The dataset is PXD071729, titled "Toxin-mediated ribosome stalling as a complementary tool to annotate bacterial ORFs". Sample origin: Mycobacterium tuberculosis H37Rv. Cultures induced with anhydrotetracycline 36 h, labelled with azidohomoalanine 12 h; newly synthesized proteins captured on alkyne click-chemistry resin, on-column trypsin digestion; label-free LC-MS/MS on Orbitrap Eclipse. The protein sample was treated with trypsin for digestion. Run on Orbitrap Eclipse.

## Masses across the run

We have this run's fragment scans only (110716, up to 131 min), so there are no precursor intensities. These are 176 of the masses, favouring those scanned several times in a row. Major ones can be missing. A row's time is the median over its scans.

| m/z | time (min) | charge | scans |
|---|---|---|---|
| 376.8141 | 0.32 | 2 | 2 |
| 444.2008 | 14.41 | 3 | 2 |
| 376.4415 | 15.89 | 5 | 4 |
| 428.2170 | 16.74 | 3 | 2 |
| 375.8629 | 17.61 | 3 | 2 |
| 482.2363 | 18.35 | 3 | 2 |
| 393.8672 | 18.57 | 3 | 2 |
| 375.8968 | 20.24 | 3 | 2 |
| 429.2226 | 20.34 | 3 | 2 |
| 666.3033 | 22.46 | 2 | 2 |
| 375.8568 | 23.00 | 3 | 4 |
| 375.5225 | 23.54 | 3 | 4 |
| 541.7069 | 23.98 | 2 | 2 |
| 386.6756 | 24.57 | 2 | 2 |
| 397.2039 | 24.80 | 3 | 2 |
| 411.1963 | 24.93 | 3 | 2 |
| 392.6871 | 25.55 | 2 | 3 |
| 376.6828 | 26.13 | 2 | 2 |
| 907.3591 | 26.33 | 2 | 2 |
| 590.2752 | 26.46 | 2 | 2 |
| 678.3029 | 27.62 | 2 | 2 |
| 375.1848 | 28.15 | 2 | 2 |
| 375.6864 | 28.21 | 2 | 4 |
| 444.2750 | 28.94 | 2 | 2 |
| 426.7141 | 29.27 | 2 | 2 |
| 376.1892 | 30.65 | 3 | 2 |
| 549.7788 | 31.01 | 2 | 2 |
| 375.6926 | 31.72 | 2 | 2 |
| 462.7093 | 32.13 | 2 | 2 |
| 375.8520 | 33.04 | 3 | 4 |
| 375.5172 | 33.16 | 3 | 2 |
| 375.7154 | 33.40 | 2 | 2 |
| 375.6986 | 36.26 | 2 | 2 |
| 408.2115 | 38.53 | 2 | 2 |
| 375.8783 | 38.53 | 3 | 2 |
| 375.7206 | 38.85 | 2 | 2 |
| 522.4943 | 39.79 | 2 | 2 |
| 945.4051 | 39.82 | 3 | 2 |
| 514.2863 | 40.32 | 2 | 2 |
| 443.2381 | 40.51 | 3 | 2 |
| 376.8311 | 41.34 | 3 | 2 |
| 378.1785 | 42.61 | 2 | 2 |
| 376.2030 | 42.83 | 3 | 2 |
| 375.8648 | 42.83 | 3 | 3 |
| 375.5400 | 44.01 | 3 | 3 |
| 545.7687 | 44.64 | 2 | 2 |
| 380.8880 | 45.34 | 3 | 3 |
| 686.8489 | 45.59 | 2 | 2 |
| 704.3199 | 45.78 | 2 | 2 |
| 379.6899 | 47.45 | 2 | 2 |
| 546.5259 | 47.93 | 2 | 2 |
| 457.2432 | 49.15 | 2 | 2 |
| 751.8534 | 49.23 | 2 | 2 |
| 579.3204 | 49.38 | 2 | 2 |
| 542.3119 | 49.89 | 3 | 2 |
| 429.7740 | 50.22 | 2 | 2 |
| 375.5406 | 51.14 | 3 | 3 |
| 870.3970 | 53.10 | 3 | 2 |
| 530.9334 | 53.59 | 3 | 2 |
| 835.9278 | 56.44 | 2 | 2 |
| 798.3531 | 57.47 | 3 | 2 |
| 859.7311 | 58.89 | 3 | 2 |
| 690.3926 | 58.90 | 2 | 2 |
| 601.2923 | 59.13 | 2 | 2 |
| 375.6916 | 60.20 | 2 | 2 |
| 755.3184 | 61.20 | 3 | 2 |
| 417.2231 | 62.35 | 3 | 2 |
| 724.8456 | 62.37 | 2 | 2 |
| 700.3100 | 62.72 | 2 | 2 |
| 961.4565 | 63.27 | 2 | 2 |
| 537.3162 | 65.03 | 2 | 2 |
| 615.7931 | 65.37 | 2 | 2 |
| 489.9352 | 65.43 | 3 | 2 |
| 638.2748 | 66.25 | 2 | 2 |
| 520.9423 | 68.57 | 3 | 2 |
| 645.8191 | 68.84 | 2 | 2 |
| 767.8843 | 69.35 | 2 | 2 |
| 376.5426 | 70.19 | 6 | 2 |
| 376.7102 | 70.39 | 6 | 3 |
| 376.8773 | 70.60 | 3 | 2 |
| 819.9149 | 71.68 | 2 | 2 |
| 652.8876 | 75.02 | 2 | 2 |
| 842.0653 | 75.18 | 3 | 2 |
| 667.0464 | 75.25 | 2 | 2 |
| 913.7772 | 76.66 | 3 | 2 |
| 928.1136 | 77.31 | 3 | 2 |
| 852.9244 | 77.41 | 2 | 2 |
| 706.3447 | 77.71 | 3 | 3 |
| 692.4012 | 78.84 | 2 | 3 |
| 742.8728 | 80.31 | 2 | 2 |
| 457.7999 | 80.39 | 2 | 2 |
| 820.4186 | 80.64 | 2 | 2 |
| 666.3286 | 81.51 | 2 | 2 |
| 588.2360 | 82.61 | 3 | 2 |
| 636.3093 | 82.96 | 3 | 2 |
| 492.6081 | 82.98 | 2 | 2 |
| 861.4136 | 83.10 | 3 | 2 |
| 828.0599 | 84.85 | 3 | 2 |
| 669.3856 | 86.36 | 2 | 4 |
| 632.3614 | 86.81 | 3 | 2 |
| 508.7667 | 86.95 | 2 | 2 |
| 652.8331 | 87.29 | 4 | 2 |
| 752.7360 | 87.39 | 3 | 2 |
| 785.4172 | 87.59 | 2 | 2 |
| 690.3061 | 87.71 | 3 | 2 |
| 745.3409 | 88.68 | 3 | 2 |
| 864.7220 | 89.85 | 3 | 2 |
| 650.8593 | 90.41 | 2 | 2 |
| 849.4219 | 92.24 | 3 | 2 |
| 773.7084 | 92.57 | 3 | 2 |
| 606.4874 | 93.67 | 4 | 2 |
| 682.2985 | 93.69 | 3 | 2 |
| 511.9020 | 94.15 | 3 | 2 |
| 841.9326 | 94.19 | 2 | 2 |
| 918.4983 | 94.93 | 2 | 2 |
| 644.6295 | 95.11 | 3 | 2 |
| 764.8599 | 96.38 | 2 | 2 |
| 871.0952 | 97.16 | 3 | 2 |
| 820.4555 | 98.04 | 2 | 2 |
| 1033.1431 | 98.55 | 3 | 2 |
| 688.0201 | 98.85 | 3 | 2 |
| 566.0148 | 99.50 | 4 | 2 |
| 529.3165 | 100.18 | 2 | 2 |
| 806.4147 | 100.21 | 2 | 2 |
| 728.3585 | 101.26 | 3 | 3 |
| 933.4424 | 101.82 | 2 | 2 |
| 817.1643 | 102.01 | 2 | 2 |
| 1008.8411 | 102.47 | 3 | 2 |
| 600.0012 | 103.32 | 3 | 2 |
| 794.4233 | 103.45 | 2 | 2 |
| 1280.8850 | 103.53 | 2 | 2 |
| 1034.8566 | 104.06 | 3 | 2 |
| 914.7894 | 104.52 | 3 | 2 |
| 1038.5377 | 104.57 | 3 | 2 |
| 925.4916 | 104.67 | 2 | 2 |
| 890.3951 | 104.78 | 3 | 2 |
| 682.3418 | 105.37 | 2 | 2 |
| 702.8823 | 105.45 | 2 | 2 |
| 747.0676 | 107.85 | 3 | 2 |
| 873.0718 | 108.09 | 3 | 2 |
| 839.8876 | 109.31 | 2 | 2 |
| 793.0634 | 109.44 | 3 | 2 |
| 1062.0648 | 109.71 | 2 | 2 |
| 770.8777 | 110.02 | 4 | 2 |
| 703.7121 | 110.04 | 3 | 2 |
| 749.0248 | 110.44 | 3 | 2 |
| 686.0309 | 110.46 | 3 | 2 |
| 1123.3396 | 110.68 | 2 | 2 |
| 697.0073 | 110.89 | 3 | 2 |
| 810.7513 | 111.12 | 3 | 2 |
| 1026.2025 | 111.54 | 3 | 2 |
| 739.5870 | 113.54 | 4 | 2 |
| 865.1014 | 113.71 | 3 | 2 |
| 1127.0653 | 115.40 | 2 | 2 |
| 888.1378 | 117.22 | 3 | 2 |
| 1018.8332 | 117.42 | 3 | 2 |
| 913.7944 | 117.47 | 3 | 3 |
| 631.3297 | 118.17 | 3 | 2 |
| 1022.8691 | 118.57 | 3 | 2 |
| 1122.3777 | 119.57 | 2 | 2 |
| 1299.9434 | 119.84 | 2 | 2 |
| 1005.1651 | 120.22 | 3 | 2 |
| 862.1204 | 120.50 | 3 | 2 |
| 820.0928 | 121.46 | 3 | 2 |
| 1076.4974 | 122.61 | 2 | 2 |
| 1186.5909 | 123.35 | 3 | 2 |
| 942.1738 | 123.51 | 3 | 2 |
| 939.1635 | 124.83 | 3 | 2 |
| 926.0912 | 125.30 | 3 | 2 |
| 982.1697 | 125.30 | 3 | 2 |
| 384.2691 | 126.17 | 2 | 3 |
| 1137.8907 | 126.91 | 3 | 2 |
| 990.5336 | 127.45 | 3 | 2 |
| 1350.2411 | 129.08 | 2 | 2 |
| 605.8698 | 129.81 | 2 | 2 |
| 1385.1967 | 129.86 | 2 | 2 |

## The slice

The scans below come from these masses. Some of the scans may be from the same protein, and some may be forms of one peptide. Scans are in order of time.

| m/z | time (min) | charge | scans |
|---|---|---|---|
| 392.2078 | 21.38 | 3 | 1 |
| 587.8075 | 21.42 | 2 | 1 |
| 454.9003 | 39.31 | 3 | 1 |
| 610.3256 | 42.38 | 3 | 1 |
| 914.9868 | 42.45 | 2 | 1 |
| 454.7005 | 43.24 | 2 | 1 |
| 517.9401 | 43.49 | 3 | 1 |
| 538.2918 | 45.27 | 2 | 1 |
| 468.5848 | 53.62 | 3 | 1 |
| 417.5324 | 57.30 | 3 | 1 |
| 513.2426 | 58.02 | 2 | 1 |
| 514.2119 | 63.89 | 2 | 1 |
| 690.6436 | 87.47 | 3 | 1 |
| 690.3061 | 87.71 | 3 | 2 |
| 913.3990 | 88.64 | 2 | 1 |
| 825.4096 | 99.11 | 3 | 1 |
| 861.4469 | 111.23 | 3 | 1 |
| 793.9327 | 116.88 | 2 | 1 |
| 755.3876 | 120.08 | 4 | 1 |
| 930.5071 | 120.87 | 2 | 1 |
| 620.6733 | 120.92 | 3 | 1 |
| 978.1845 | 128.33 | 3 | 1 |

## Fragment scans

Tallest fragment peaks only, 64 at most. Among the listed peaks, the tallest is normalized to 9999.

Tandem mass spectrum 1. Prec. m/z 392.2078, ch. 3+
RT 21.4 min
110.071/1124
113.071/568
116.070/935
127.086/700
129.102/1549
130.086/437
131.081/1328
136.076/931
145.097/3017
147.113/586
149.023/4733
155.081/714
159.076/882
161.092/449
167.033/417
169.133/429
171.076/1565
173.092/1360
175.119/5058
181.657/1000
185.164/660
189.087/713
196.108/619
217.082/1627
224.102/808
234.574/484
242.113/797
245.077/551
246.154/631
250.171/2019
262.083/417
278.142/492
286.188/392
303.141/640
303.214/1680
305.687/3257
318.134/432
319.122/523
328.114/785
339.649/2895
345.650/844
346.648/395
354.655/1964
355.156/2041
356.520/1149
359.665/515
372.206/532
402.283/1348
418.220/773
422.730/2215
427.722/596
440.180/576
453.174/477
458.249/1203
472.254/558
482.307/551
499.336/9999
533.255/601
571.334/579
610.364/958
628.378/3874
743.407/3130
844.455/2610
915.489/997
Marked peaks: 175.119 [y1 +R], 303.214 [y2 +K], 402.283 [y3 +V], 499.336 [y4 +P], 250.171 [y4^2], 628.378 [y5 +E], 743.407 [y6 +D], 372.206 [y6^2], 844.455 [y7 +T], 422.730 [y7^2], 915.489 [y8 +A], 458.249 [y8^2], 159.076 [b2 +AS], 286.188 [y2-NH3], 482.307 [y4-NH3], 610.364 [y5-H2O], 305.687 [y5-H2O^2], 242.113 [b3-H2O], 131.081 [a2], 145.097 [internal TA-CO], 155.081 [internal TA-H2O], 161.092 [internal ST-CO], 171.076 [internal ST-H2O], 173.092 [internal TA], 189.087 [internal ST], 217.082 [internal TD], 245.077 [internal DE]
Peptide: ASTATDEPVKR (confidence 99%)
Source protein: RNA polymerase sigma factor SigA (sigA, P9WGI1)

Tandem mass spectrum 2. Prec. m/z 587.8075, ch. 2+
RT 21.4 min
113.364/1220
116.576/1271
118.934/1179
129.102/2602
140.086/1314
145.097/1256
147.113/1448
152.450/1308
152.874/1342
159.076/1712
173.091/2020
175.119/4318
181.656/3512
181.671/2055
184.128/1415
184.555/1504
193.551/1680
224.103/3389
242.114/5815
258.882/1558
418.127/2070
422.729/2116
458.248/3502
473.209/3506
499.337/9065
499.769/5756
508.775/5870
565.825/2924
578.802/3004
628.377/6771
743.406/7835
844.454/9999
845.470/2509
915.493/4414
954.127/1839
Same neutral mass as scan 1, in a different charge state and at about the same time. Shared peaks include scan 1's y1, y4, y5, y6, y7, y7^2, y8 and y8^2.
Marked peaks: 175.119 [y1 +R], 499.337 [y4 +PVK], 628.377 [y5 +E], 743.406 [y6 +D], 844.454 [y7 +T], 422.729 [y7^2], 915.493 [y8 +A], 458.248 [y8^2], 508.775 [y9^2 +T], 159.076 [b2 +AS], 499.769 [y9-H2O^2], 242.114 [b3-H2O], 578.802 [precursor-H2O^2], 145.097 [internal TA-CO], 173.091 [internal TA]
Peptide: ASTATDEPVKR (confidence 99%)
Source protein: RNA polymerase sigma factor SigA (sigA, P9WGI1)

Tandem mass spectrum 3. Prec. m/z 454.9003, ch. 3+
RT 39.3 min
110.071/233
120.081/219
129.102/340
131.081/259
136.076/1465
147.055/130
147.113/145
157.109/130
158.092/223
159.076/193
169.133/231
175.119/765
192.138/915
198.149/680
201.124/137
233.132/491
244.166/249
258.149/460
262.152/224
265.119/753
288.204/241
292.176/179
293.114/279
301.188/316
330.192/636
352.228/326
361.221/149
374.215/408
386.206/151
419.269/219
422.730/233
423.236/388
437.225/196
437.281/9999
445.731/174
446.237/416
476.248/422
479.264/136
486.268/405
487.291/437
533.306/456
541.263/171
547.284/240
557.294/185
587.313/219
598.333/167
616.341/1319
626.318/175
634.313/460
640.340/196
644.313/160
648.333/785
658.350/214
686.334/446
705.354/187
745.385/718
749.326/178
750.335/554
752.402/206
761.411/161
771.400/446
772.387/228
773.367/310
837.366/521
Marked peaks: 175.119 [y1 +R], 361.221 [y3 +SV], 476.248 [y4 +D], 547.284 [y5 +A], 634.313 [y6 +S], 705.354 [y7 +A], 557.294 [b5], 157.109 [y1-H2O], 158.092 [y1-NH3]
Peptide: KDAELTASADSVR (confidence 90%)
Source protein: RNA polymerase sigma factor SigA (sigA, P9WGI1)

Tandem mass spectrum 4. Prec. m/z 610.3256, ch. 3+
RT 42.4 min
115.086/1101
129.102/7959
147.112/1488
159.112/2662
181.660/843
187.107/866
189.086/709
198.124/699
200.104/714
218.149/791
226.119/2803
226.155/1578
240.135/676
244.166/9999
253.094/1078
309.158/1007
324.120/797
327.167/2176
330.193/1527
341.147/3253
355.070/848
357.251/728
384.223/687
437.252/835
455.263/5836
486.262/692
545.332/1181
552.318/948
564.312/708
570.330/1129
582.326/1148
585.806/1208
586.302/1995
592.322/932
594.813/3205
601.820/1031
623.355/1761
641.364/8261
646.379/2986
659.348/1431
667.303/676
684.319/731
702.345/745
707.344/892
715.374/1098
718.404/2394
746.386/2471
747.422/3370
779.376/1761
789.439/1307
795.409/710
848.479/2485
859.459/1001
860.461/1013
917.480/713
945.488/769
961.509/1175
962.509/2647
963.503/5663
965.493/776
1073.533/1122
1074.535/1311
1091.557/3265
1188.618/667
Marked peaks: 147.112 [y1 +K], 244.166 [y2 +P], 357.251 [y3 +I], 545.332 [y5 +ST], 646.379 [y6 +T], 747.422 [y7 +T], 848.479 [y8 +T], 963.503 [y9 +D], 1091.557 [y10 +Q], 1188.618 [y11 +P], 594.813 [y11^2], 187.107 [b2 +SV], 570.330 [b6], 641.364 [b7 +A], 129.102 [y1-H2O], 226.155 [y2-H2O], 945.488 [y9-H2O], 1073.533 [y10-H2O], 1074.535 [y10-NH3], 585.806 [y11-H2O^2], 586.302 [y11-NH3^2], 552.318 [b6-H2O], 623.355 [b7-H2O], 159.112 [a2], 189.086 [internal TS], 198.124 [internal PQ-CO], 226.119 [internal PQ], 327.167 [internal PASA], 341.147 [internal PQD], 384.223 [internal KPAS]
Peptide: SVKPASAPQDTTTSTIPK (confidence 99%)
Source protein: RNA polymerase sigma factor SigA (sigA, P9WGI1)

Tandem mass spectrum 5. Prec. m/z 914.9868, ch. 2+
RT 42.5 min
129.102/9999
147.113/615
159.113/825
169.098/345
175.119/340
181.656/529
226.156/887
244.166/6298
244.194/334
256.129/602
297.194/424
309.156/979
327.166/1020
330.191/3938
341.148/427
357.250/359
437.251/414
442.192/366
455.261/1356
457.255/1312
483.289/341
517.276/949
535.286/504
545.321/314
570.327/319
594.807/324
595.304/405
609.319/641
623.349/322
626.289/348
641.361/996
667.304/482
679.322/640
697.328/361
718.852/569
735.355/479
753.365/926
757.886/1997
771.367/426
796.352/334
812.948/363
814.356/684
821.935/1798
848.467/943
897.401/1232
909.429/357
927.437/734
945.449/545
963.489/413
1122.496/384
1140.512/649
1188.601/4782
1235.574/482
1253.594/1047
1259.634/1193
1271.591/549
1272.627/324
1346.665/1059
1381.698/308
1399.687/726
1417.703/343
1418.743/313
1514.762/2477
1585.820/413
The same neutral mass as scan 4, at another charge and at about the same time. Shared peaks include that scan's y1, y2, y3, y5, y8, y9, y11 and y11^2.
Marked peaks: 147.113 [y1 +K], 244.166 [y2 +P], 357.250 [y3 +I], 545.321 [y5 +ST], 848.467 [y8 +TTT], 963.489 [y9 +D], 1188.601 [y11 +PQ], 594.807 [y11^2], 1259.634 [y12 +A], 1346.665 [y13 +S], 1417.703 [y14 +A], 1514.762 [y15 +P], 757.886 [y15^2], 821.935 [y16^2 +K], 483.289 [b5], 570.327 [b6 +S], 641.361 [b7 +A], 1585.820 [b16], 129.102 [y1-H2O], 226.156 [y2-H2O], 1399.687 [y14-H2O], 169.098 [b2-H2O], 297.194 [b3-H2O], 623.349 [b7-H2O], 159.113 [a2], 256.129 [internal PAS], 327.166 [internal PASA], 442.192 [internal PQDT], 595.304 [y11^2 iso1]
Peptide: SVKPASAPQDTTTSTIPK (confidence 99%)
Source protein: RNA polymerase sigma factor SigA (sigA, P9WGI1)

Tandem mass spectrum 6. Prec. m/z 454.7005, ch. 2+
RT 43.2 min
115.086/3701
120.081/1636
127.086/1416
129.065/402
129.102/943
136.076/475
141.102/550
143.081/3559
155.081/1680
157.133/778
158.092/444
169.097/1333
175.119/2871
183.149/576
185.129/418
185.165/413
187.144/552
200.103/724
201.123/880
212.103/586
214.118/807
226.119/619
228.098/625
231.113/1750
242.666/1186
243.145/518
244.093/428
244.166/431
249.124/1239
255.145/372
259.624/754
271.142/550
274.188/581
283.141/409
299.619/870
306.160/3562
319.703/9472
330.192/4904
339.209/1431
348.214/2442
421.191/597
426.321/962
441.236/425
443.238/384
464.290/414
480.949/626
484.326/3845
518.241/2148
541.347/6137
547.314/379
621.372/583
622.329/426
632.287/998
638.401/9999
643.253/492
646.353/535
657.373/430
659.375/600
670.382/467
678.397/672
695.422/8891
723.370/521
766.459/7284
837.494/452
Marked peaks: 175.119 [y1 +R], 306.160 [y2 +M], 421.191 [y3 +D], 518.241 [y4 +P], 259.624 [y4^2], 632.287 [y5 +N], 158.092 [y1-NH3], 249.124 [a2], 120.081 [F immonium]
Peptide: EFNPDMR (confidence 90%)
Source protein: S-sulfocysteine synthase (cysK2, Q79FV4)
Likely interfering peptide: AAAGPGPLVR (2+, m/z 454.77): 143.081 [b2], 214.118 [b3], 271.142 [b4], 274.188 [y2], 484.326 [y4], 541.347 [y5], 638.401 [y6], 695.422 [y7], 766.459 [y8], 837.494 [y9]

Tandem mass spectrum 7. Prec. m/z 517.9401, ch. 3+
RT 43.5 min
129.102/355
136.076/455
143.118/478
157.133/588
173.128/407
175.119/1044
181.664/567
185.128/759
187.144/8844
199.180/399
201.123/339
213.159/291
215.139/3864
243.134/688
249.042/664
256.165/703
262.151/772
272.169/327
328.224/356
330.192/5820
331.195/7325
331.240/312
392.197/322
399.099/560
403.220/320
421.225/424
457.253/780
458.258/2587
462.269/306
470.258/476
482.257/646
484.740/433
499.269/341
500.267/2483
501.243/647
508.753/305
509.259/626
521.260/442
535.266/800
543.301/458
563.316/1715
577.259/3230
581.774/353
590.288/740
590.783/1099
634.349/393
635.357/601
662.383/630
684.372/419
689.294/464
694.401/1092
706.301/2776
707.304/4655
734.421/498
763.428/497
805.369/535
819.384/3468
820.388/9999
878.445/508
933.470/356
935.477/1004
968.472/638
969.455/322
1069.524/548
Marked peaks: 175.119 [y1 +R], 694.401 [y6], 968.472 [y9 +GGC(cam)], 484.740 [y9^2], 1069.524 [y10 +T], 535.266 [y10^2], 185.128 [b2 +IA], 256.165 [b3 +A], 590.288 [y11-H2O^2], 590.783 [y11-NH3^2], 157.133 [a2]
Peptide: IAAVQTGGC(cam)PHTAIR (confidence 90%)
Source protein: Urease accessory protein UreG (ureG, P9WFE3)
Likely interfering peptide: TLLEGEESR (2+, m/z 517.26): 215.139 [b2], 262.151 [y2], 328.224 [b3], 577.259 [y5], 706.301 [y6], 819.384 [y7]

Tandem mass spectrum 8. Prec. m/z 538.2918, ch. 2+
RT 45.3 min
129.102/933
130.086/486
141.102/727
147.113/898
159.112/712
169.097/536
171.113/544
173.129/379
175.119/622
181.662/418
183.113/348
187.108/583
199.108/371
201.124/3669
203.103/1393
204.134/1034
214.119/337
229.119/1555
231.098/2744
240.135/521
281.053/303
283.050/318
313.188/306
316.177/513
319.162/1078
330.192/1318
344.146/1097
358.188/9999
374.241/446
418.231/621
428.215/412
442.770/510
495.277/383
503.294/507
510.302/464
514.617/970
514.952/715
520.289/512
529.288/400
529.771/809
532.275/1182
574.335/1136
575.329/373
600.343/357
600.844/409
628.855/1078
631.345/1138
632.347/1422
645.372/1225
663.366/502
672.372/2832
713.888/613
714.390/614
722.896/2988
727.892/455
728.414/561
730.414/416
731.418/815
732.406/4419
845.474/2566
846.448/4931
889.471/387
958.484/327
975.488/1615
Marked peaks: 175.119 [y1 +R], 503.294 [y5], 574.335 [y6 +A], 645.372 [y7 +A], 732.406 [y8 +S], 845.474 [y9 +I], 231.098 [b2 +TE], 714.390 [y8-H2O], 358.188 [y8-NH3^2], 203.103 [a2], 529.288 [precursor-H2O^2], 529.771 [precursor-NH3^2]
Peptide: TEISAASAVAR (confidence 99%)
Source protein: Endolytic murein transglycosylase (mltG, I6XEK6)
Likely interfering peptide: VEDVVNVGDK (2+, m/z 537.28): 147.113 [y1], 229.119 [b2], 319.162 [y3], 344.146 [b3], 418.231 [y4], 532.275 [y5], 631.345 [y6], 730.414 [y7]

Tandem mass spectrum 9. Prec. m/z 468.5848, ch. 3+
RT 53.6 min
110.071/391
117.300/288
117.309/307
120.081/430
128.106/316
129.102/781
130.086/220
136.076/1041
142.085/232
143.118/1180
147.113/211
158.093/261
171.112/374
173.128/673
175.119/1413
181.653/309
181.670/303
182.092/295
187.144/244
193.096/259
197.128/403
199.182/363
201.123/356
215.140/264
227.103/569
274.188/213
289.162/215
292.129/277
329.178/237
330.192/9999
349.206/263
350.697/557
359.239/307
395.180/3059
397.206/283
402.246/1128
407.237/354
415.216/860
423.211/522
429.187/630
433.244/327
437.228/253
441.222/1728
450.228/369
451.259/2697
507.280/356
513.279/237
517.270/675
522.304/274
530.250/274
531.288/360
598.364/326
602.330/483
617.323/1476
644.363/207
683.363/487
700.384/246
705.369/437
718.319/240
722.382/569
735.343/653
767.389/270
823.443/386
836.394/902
Marked peaks: 175.119 [y1 +R], 700.384 [y6], 350.697 [y6^2], 407.237 [y7^2 +L], 507.280 [y9^2 +AE], 617.323 [y11^2 +GY], 171.112 [b2 +GI], 158.093 [y1-NH3], 683.363 [y6-NH3], 143.118 [a2], 136.076 [Y immonium]
Peptide: GIGYAELPASNRR (confidence 80%)
Source protein: Probable nucleoside hydrolase IunH (Purine nucleosidase) (iunH, O50418), if the peptide is right
Likely interfering peptide: LTAEYLAR (2+, m/z 468.76): 215.140 [b2], 359.239 [y3], 415.216 [b4], 522.304 [y4], 722.382 [y6]

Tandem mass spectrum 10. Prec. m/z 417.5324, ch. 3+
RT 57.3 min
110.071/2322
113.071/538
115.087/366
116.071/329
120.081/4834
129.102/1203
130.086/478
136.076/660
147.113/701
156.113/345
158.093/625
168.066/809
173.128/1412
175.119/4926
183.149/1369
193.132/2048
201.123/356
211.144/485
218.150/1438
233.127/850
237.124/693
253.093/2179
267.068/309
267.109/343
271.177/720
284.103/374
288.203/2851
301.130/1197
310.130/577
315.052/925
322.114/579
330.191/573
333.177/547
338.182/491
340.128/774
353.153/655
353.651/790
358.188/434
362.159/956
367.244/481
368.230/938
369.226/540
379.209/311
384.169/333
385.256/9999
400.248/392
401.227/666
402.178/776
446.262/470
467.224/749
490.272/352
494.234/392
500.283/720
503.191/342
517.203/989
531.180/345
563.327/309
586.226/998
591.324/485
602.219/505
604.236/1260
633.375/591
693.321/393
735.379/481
Marked peaks: 175.119 [y1 +R], 288.203 [y2 +I], 385.256 [y3 +P], 193.132 [y3^2], 500.283 [y4 +D], 402.178 [b3 +TYH], 517.203 [b4 +D], 604.236 [b5 +S], 158.093 [y1-NH3], 271.177 [y2-NH3], 367.244 [y3-H2O], 368.230 [y3-NH3], 384.169 [b3-H2O], 586.226 [b5-H2O], 237.124 [a2], 183.149 [internal PI-CO], 211.144 [internal PI], 253.093 [internal HD], 301.130 [internal YH], 322.114 [internal HDS-H2O], 340.128 [internal HDS], 503.191 [internal YHDS], 110.071 [H immonium], 120.081 [F immonium], 136.076 [Y immonium]
Peptide: TYHDSFDPIR (confidence 99%)
Source protein: Probable sulfatase (atsG, Q6MX51)
Likely interfering peptide: SLHEPEIIDAK (3+, m/z 417.89): 147.113 [y1], 201.123 [b2], 218.150 [y2], 333.177 [y3], 338.182 [b3], 446.262 [y4], 467.224 [b4], 693.321 [b6]

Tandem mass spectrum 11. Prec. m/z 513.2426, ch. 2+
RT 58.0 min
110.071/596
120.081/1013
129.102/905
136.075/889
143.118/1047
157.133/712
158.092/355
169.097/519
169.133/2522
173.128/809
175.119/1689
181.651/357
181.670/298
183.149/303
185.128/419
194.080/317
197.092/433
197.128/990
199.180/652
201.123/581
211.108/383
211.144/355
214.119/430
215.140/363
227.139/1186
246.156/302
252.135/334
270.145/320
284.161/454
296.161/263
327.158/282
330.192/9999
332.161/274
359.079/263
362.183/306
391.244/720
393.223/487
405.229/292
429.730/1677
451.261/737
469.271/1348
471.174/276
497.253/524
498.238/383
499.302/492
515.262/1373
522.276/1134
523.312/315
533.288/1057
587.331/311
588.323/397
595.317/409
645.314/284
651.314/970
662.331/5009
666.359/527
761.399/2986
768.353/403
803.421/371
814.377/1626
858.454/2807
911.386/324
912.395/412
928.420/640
Marked peaks: 175.119 [y1 +R], 246.156 [y2 +A], 393.223 [y3 +F], 522.276 [y4 +E], 651.314 [y5 +E], 158.092 [y1-NH3], 120.081 [F immonium]
Peptide: EFPEEFAR at M+1 (confidence 80%)
Source protein: Exopolysaccharide phosphotransferase CpsY (cpsY, P9WGD1), if the peptide is right

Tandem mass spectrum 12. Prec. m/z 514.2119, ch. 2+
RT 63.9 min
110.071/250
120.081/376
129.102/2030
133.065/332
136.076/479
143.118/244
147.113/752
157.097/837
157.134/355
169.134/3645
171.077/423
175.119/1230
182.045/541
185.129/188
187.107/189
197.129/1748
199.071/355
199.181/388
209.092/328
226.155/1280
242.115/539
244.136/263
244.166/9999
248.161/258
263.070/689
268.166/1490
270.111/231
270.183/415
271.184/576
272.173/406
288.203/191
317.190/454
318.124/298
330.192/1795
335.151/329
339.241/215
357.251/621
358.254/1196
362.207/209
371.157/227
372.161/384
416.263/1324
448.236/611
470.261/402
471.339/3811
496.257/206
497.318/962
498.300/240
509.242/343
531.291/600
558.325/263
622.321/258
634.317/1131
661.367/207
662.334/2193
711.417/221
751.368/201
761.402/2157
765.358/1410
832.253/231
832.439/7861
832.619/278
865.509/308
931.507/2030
Marked peaks: 175.119 [y1 +R], 335.151 [y2 +C(cam)], 448.236 [y3 +I], 634.317 [y4 +W], 765.358 [y5 +M], 263.070 [b2 +DM(ox)], 318.124 [y2-NH3], 199.071 [b2-CH4SO]
Peptide: DM(ox)MWIC(cam)R (confidence 90%)
Source protein: RNA polymerase sigma factor SigA (sigA, P9WGI1)

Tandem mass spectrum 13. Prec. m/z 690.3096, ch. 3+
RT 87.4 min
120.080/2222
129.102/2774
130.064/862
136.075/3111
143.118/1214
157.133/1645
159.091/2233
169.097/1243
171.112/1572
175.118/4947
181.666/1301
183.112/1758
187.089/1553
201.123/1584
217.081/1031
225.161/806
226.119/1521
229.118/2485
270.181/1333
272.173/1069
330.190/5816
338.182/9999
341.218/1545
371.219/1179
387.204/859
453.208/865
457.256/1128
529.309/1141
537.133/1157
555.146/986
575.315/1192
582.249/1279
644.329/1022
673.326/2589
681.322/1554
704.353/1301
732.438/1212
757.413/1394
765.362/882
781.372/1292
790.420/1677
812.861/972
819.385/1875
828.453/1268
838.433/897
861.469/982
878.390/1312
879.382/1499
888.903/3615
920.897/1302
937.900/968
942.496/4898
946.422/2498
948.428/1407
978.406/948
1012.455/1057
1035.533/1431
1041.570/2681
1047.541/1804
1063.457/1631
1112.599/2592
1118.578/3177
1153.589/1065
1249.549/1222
Marked peaks: 175.118 [y1 +R], 575.315 [y5], 704.353 [y6 +E], 819.385 [y7 +D], 948.428 [y8 +E], 1063.457 [y9 +D], 1249.549 [y10 +W], 226.119 [b2-H2O], 120.080 [F immonium], 159.091 [W immonium]
Peptide: DKASGDFVWDEDESEALR (confidence 90%)
Source protein: RNA polymerase sigma factor SigA (sigA, P9WGI1)

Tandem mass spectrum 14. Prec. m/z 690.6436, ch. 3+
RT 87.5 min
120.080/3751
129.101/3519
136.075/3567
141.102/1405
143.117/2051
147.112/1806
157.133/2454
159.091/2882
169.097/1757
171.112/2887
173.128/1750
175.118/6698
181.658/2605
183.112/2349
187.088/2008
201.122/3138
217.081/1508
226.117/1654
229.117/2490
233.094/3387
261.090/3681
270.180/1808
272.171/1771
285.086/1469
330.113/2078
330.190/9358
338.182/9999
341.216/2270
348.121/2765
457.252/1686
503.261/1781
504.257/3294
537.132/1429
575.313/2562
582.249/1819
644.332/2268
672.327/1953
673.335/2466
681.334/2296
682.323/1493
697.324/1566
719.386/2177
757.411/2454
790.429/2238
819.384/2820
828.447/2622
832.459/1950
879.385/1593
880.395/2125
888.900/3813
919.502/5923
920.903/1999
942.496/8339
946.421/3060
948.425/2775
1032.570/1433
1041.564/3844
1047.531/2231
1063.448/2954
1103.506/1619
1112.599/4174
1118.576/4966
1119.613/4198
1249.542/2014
Marked peaks: 175.118 [y1 +R], 575.313 [y5], 819.384 [y7 +DE], 948.425 [y8 +E], 1063.448 [y9 +D], 1249.542 [y10 +W], 226.117 [b2-H2O], 120.080 [F immonium], 159.091 [W immonium]
Peptide: DKASGDFVWDEDESEALR at M+1 (confidence 90%)
Source protein: RNA polymerase sigma factor SigA (sigA, P9WGI1)

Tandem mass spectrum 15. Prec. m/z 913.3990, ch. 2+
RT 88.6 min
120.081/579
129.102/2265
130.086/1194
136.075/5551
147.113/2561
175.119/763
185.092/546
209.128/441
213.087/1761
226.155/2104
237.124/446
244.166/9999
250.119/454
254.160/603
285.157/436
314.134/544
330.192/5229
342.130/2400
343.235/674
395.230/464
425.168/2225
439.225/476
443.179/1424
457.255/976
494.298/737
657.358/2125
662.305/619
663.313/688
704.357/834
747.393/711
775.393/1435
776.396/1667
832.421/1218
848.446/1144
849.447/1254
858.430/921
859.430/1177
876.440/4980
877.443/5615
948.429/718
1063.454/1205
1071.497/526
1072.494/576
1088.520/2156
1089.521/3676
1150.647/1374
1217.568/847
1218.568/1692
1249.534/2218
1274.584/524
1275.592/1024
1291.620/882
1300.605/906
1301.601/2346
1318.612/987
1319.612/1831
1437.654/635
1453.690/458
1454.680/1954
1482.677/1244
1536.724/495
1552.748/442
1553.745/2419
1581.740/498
Compared with scan 13, this peptide measures about 243.12 Da lighter. Recurring here: scan 13's y1, y6, y8, y9 and y10.
Marked peaks: 175.119 [y1 +R], 704.357 [y6], 948.429 [y8 +ED], 1063.454 [y9 +D], 1249.534 [y10 +W], 120.081 [F immonium]
Peptide: ASGDFVWDEDESEALR (confidence 90%)
Source protein: RNA polymerase sigma factor SigA (sigA, P9WGI1)

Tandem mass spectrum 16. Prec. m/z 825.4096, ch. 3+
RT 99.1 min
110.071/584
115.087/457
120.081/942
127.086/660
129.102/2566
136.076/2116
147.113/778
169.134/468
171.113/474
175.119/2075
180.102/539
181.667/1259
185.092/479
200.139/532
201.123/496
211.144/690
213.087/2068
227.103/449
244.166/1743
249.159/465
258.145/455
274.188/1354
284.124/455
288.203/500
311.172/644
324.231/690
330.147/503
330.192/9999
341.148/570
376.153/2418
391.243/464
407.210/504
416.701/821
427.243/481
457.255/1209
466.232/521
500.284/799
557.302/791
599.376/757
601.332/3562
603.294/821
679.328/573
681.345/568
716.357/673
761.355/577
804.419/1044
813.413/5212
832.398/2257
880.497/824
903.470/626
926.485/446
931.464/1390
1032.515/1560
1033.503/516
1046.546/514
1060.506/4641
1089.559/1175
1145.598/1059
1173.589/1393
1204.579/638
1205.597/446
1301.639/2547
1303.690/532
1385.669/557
Marked peaks: 175.119 [y1 +R], 274.188 [y2 +V], 500.284 [y4 +PE], 601.332 [y5 +T], 716.357 [y6 +D], 813.413 [y7 +P], 407.210 [y7^2], 1089.559 [y9 +YL], 1204.579 [y10 +D], 1301.639 [y11 +P], 603.294 [b5], 761.355 [b7 +SA], 832.398 [b8 +A], 416.701 [b8^2], 931.464 [b9 +V], 466.232 [b9^2], 1060.506 [b10 +E], 1173.589 [b11 +L], 1385.669 [b13 +PD], 903.470 [a9], 1032.515 [a10], 1145.598 [a11], 171.113 [internal AV], 185.092 [internal PD-CO], 211.144 [internal LP], 213.087 [internal PD], 227.103 [internal PE], 284.124 [internal PAD], 376.153 [internal PDY], 136.076 [Y immonium]
Peptide: YRPADSAAVELPDYLPDTPEVR (confidence 99%)
Source protein: Probable sulfatase (atsG, Q6MX51)

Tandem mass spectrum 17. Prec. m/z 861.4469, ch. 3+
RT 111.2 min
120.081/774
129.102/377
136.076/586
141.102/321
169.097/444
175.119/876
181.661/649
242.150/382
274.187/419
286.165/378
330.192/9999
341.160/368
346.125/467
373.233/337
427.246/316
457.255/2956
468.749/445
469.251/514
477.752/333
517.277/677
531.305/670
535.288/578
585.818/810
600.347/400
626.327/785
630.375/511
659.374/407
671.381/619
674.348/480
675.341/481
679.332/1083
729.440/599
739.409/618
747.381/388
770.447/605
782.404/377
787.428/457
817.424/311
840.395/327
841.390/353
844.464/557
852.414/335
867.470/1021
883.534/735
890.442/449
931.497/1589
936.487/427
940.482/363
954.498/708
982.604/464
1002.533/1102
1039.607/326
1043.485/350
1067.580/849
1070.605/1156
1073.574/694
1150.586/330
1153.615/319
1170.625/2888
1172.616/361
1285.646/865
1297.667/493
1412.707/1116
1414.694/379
Marked peaks: 175.119 [y1 +R], 274.187 [y2 +V], 531.305 [y4 +AW], 630.375 [y5 +V], 729.440 [y6 +V], 844.464 [y7 +D], 931.497 [y8 +S], 1002.533 [y9 +A], 1073.574 [y10 +A], 1170.625 [y11 +P], 585.818 [y11^2], 1285.646 [y12 +D], 1414.694 [y13 +E], 626.327 [b6], 739.409 [b7 +L], 867.470 [b8 +Q], 954.498 [b9 +S], 477.752 [b9^2], 1067.580 [b10 +L], 1297.667 [b12 +TE], 1412.707 [b13 +D], 457.255 [y8-H2O^2], 1153.615 [y11-NH3], 936.487 [b9-H2O], 468.749 [b9-H2O^2], 817.424 [b16-H2O^2], 141.102 [internal PA-CO], 169.097 [internal PA], 242.150 [internal LQ], 346.125 [internal TED], 469.251 [b9-H2O^2 iso1]
Peptide: DGRPTVLQSLTEDPAASDVVAWVR (confidence 99%)
Source protein: Urease accessory protein UreG (ureG, P9WFE3)

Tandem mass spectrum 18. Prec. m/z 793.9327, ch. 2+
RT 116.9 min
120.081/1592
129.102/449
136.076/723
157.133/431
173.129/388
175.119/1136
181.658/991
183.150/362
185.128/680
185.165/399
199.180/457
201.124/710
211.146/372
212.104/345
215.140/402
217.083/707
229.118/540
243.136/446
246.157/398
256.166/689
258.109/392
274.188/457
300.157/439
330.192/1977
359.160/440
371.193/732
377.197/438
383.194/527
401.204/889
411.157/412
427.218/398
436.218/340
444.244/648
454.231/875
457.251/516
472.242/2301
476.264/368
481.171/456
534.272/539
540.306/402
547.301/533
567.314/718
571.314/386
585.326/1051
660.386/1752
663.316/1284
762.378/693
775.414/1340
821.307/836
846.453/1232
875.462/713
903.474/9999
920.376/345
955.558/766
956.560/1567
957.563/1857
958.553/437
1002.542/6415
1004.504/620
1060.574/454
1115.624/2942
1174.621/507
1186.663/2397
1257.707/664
Marked peaks: 175.119 [y1 +R], 246.157 [y2 +A], 377.197 [y3 +M], 476.264 [y4 +V], 547.301 [y5 +A], 660.386 [y6 +L], 775.414 [y7 +D], 846.453 [y8 +A], 903.474 [y9 +G], 1002.542 [y10 +V], 1115.624 [y11 +L], 1186.663 [y12 +A], 1257.707 [y13 +A], 217.083 [b2 +TD], 401.204 [b4 +LA], 472.242 [b5 +A], 585.326 [b6 +L], 383.194 [b4-H2O], 454.231 [b5-H2O], 567.314 [b6-H2O], 444.244 [a5], 157.133 [internal LA-CO], 185.128 [internal LA], 201.124 [internal DL-CO], 229.118 [internal DL], 256.166 [internal LAA], 300.157 [internal DLA], 371.193 [internal DLAA]
Peptide: TDLAALVGADLAVMAR (confidence 99%)
Source protein: Urease accessory protein UreG (ureG, P9WFE3)

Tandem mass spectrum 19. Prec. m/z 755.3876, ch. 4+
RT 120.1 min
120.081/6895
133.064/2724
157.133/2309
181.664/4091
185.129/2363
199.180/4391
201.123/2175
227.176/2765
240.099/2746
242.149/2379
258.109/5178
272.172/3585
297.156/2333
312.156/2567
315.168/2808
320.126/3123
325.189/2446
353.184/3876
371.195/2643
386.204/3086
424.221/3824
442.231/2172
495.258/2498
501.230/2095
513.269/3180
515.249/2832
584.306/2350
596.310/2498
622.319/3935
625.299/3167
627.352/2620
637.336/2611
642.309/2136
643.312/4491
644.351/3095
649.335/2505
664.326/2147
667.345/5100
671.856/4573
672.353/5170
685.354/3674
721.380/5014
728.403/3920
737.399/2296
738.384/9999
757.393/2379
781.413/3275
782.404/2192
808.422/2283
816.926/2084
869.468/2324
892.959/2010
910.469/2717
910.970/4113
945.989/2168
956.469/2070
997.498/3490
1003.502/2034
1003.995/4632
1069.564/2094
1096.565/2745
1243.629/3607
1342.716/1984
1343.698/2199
Marked peaks: 272.172 [y2 +PR], 644.351 [y6], 781.413 [y7 +H], 997.498 [y9 +TD], 1096.565 [y10 +V], 1243.629 [y11 +F], 622.319 [y11^2], 1342.716 [y12 +V], 671.856 [y12^2], 721.380 [y13^2 +V], 910.469 [y16^2 +STW(kyn)], 945.989 [y17^2 +A], 1003.502 [y18^2 +D], 227.176 [b2 +LL], 199.180 [a2], 120.081 [F immonium], 672.353 [y12^2 iso1], 910.970 [y16^2 iso1], 1003.995 [y18^2 iso1]
Peptide: LLDTLADTGLDASTW(kyn)VVFVTDHGPAFPR (confidence 40%)
Source protein: Probable sulfatase (atsG, Q6MX51), if the peptide is right

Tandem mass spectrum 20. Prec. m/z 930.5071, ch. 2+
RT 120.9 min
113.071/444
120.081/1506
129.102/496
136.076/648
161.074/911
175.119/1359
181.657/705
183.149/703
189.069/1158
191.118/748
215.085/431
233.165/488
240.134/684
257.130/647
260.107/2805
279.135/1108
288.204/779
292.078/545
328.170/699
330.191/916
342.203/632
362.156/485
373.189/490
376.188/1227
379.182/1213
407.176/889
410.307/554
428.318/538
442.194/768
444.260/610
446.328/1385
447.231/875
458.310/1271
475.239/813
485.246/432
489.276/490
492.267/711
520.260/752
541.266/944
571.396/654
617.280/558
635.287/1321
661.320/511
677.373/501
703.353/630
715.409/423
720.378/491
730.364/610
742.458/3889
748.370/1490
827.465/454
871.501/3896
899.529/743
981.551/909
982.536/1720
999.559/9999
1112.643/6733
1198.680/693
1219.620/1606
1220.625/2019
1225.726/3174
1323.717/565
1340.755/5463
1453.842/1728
Marked peaks: 175.119 [y1 +R], 288.204 [y2 +I], 458.310 [y4 +GL], 571.396 [y5 +L], 742.458 [y7 +GN], 871.501 [y8 +E], 999.559 [y9 +Q], 1112.643 [y10 +I], 1225.726 [y11 +L], 1340.755 [y12 +D], 1453.842 [y13 +L], 189.069 [b2 +GM], 260.107 [b3 +A], 407.176 [b4 +F], 520.260 [b5 +L], 635.287 [b6 +D], 748.370 [b7 +L], 981.551 [y9-H2O], 982.536 [y9-NH3], 1323.717 [y12-NH3], 827.465 [y15-H2O^2], 617.280 [b6-H2O], 730.364 [b7-H2O], 161.074 [a2], 379.182 [a4], 492.267 [a5], 720.378 [a7], 342.203 [internal LDL], 376.188 [internal FLD], 120.081 [F immonium]
Peptide: GMAFLDLIQEGNLGLIR (confidence 99%)
Source protein: RNA polymerase sigma factor SigA (sigA, P9WGI1)

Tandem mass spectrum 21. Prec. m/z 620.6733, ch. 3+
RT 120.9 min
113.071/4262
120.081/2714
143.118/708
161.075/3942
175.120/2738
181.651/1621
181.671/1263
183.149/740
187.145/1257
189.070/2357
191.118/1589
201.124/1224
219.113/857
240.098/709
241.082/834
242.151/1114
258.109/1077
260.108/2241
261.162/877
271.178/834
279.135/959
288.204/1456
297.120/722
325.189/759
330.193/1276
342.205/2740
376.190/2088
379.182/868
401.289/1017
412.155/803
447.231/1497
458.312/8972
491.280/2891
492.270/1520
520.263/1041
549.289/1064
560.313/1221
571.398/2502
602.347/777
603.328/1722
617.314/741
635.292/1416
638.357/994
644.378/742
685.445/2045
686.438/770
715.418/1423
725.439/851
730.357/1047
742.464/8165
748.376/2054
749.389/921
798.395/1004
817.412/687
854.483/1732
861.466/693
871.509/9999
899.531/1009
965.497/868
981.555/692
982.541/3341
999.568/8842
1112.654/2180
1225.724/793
The same neutral mass as scan 20, in a different charge state and at about the same time. Recurring here: that scan's y2, y4, y5, y7, y8, y9, y10 and y11.
Marked peaks: 175.120 [y1 +R], 288.204 [y2 +I], 401.289 [y3 +L], 458.312 [y4 +G], 571.398 [y5 +L], 685.445 [y6 +N], 742.464 [y7 +G], 871.509 [y8 +E], 999.568 [y9 +Q], 1112.654 [y10 +I], 1225.724 [y11 +L], 189.070 [b2 +GM], 260.108 [b3 +A], 520.263 [b5 +FL], 635.292 [b6 +D], 748.376 [b7 +L], 861.466 [b8 +I], 271.178 [y2-NH3], 725.439 [y7-NH3], 854.483 [y8-NH3], 981.555 [y9-H2O], 982.541 [y9-NH3], 491.280 [y9-H2O^2], 730.357 [b7-H2O], 161.075 [a2], 492.270 [a5], 191.118 [internal AF-CO], 219.113 [internal AF], 240.098 [internal QE-H2O], 242.151 [internal IQ], 258.109 [internal QE], 261.162 [internal FL], 342.205 [internal LDL], 376.190 [internal FLD], 447.231 [internal AFLD], 120.081 [F immonium]
Peptide: GMAFLDLIQEGNLGLIR (confidence 99%)
Source protein: RNA polymerase sigma factor SigA (sigA, P9WGI1)

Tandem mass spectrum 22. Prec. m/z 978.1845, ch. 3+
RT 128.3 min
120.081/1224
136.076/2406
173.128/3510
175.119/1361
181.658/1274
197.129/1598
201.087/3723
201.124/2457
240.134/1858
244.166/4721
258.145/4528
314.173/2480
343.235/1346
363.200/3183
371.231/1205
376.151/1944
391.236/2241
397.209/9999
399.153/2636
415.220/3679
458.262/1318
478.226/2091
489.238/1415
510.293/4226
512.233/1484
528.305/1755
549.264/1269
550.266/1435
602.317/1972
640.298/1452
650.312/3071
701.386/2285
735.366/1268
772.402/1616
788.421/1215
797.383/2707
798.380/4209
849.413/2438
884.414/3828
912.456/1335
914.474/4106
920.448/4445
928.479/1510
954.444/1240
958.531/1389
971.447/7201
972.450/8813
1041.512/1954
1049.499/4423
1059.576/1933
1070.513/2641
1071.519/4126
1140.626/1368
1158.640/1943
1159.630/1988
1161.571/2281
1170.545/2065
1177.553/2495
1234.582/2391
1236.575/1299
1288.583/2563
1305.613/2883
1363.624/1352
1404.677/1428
Marked peaks: 244.166 [y2 +PK], 391.236 [y3 +F], 735.366 [y6 +TQD], 849.413 [y7 +N], 920.448 [y8 +A], 1049.499 [y9 +E], 1177.553 [y10 +Q], 1305.613 [y11 +Q], 1404.677 [y12 +V], 201.124 [b2 +SL], 258.145 [b3 +G], 371.231 [b4 +L], 458.262 [b5 +S], 1059.576 [b10], 1158.640 [b11 +V], 489.238 [y4-NH3], 1288.583 [y11-NH3], 240.134 [b3-H2O], 928.479 [b9-H2O], 1140.626 [b11-H2O], 173.128 [a2], 343.235 [a4], 376.151 [internal PYD], 602.317 [internal PYDIL], 701.386 [internal PYDILV], 120.081 [F immonium], 136.076 [Y immonium]
Peptide: SLGLSPYDILVVASLVQQEANTQDFPK (confidence 99%)
Source protein: Endolytic murein transglycosylase (mltG, I6XEK6)
Likely interfering peptide: AELTIPADDIQSAIEEYVSSFTADTSR (3+, m/z 977.14): 175.119 [y1], 201.087 [b2], 314.173 [b3], 363.200 [y3], 415.220 [b4], 478.226 [y4], 528.305 [b5], 549.264 [y5], 650.312 [y6], 797.383 [y7], 884.414 [y8], 971.447 [y9], 1070.513 [y10]

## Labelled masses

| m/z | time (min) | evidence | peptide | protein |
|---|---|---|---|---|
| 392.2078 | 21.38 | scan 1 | ASTATDEPVKR | sigA |
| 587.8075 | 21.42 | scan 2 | ASTATDEPVKR | sigA |
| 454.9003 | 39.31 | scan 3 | KDAELTASADSVR | sigA |
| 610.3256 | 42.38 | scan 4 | SVKPASAPQDTTTSTIPK | sigA |
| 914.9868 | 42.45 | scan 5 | SVKPASAPQDTTTSTIPK | sigA |
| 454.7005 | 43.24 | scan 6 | EFNPDMR | cysK2 |
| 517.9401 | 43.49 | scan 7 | IAAVQTGGC(cam)PHTAIR | ureG |
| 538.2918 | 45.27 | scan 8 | TEISAASAVAR | mltG |
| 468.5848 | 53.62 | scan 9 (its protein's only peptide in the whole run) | GIGYAELPASNRR (uncertain) | iunH, if the peptide is right (rests on one peptide) |
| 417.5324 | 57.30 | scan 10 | TYHDSFDPIR | atsG |
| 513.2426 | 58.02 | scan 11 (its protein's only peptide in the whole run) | EFPEEFAR at M+1 (uncertain) | cpsY, if the peptide is right (rests on one peptide) |
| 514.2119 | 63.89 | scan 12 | DM(ox)MWIC(cam)R | sigA |
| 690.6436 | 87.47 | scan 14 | DKASGDFVWDEDESEALR at M+1 | sigA |
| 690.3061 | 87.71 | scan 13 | DKASGDFVWDEDESEALR | sigA |
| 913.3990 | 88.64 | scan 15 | ASGDFVWDEDESEALR | sigA |
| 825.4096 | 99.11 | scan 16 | YRPADSAAVELPDYLPDTPEVR | atsG |
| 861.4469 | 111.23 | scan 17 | DGRPTVLQSLTEDPAASDVVAWVR | ureG |
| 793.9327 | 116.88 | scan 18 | TDLAALVGADLAVMAR | ureG |
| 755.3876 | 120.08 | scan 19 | LLDTLADTGLDASTW(kyn)VVFVTDHGPAFPR (only a guess) | atsG, if the peptide is right |
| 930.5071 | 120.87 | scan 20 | GMAFLDLIQEGNLGLIR | sigA |
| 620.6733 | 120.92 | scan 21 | GMAFLDLIQEGNLGLIR | sigA |
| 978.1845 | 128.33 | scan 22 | SLGLSPYDILVVASLVQQEANTQDFPK | mltG |

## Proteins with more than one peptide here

- Scans 1, 2, 3, 4, 5, 12, 13, 14, 15, 20 and 21: 7 peptides of RNA polymerase sigma factor SigA (sigA, P9WGI1). These scans cover residues 6-16, 57-74, 196-213, 217-229, 280-286 and 314-330 of its 528 residues.
- Scans 7, 17 and 18: 3 peptides of Urease accessory protein UreG (ureG, P9WFE3). These scans cover residues 82-96, 171-186 and 193-216 of its 224 residues.
- Scans 8 and 22: 2 peptides of Endolytic murein transglycosylase (mltG, I6XEK6). These scans cover residues 135-145 and 278-304 of its 417 residues.
- Scans 10 and 16: 2 peptides of Probable sulfatase (atsG, Q6MX51). These scans cover residues 172-193 and 322-331 of its 465 residues. Scan 19 may belong here too.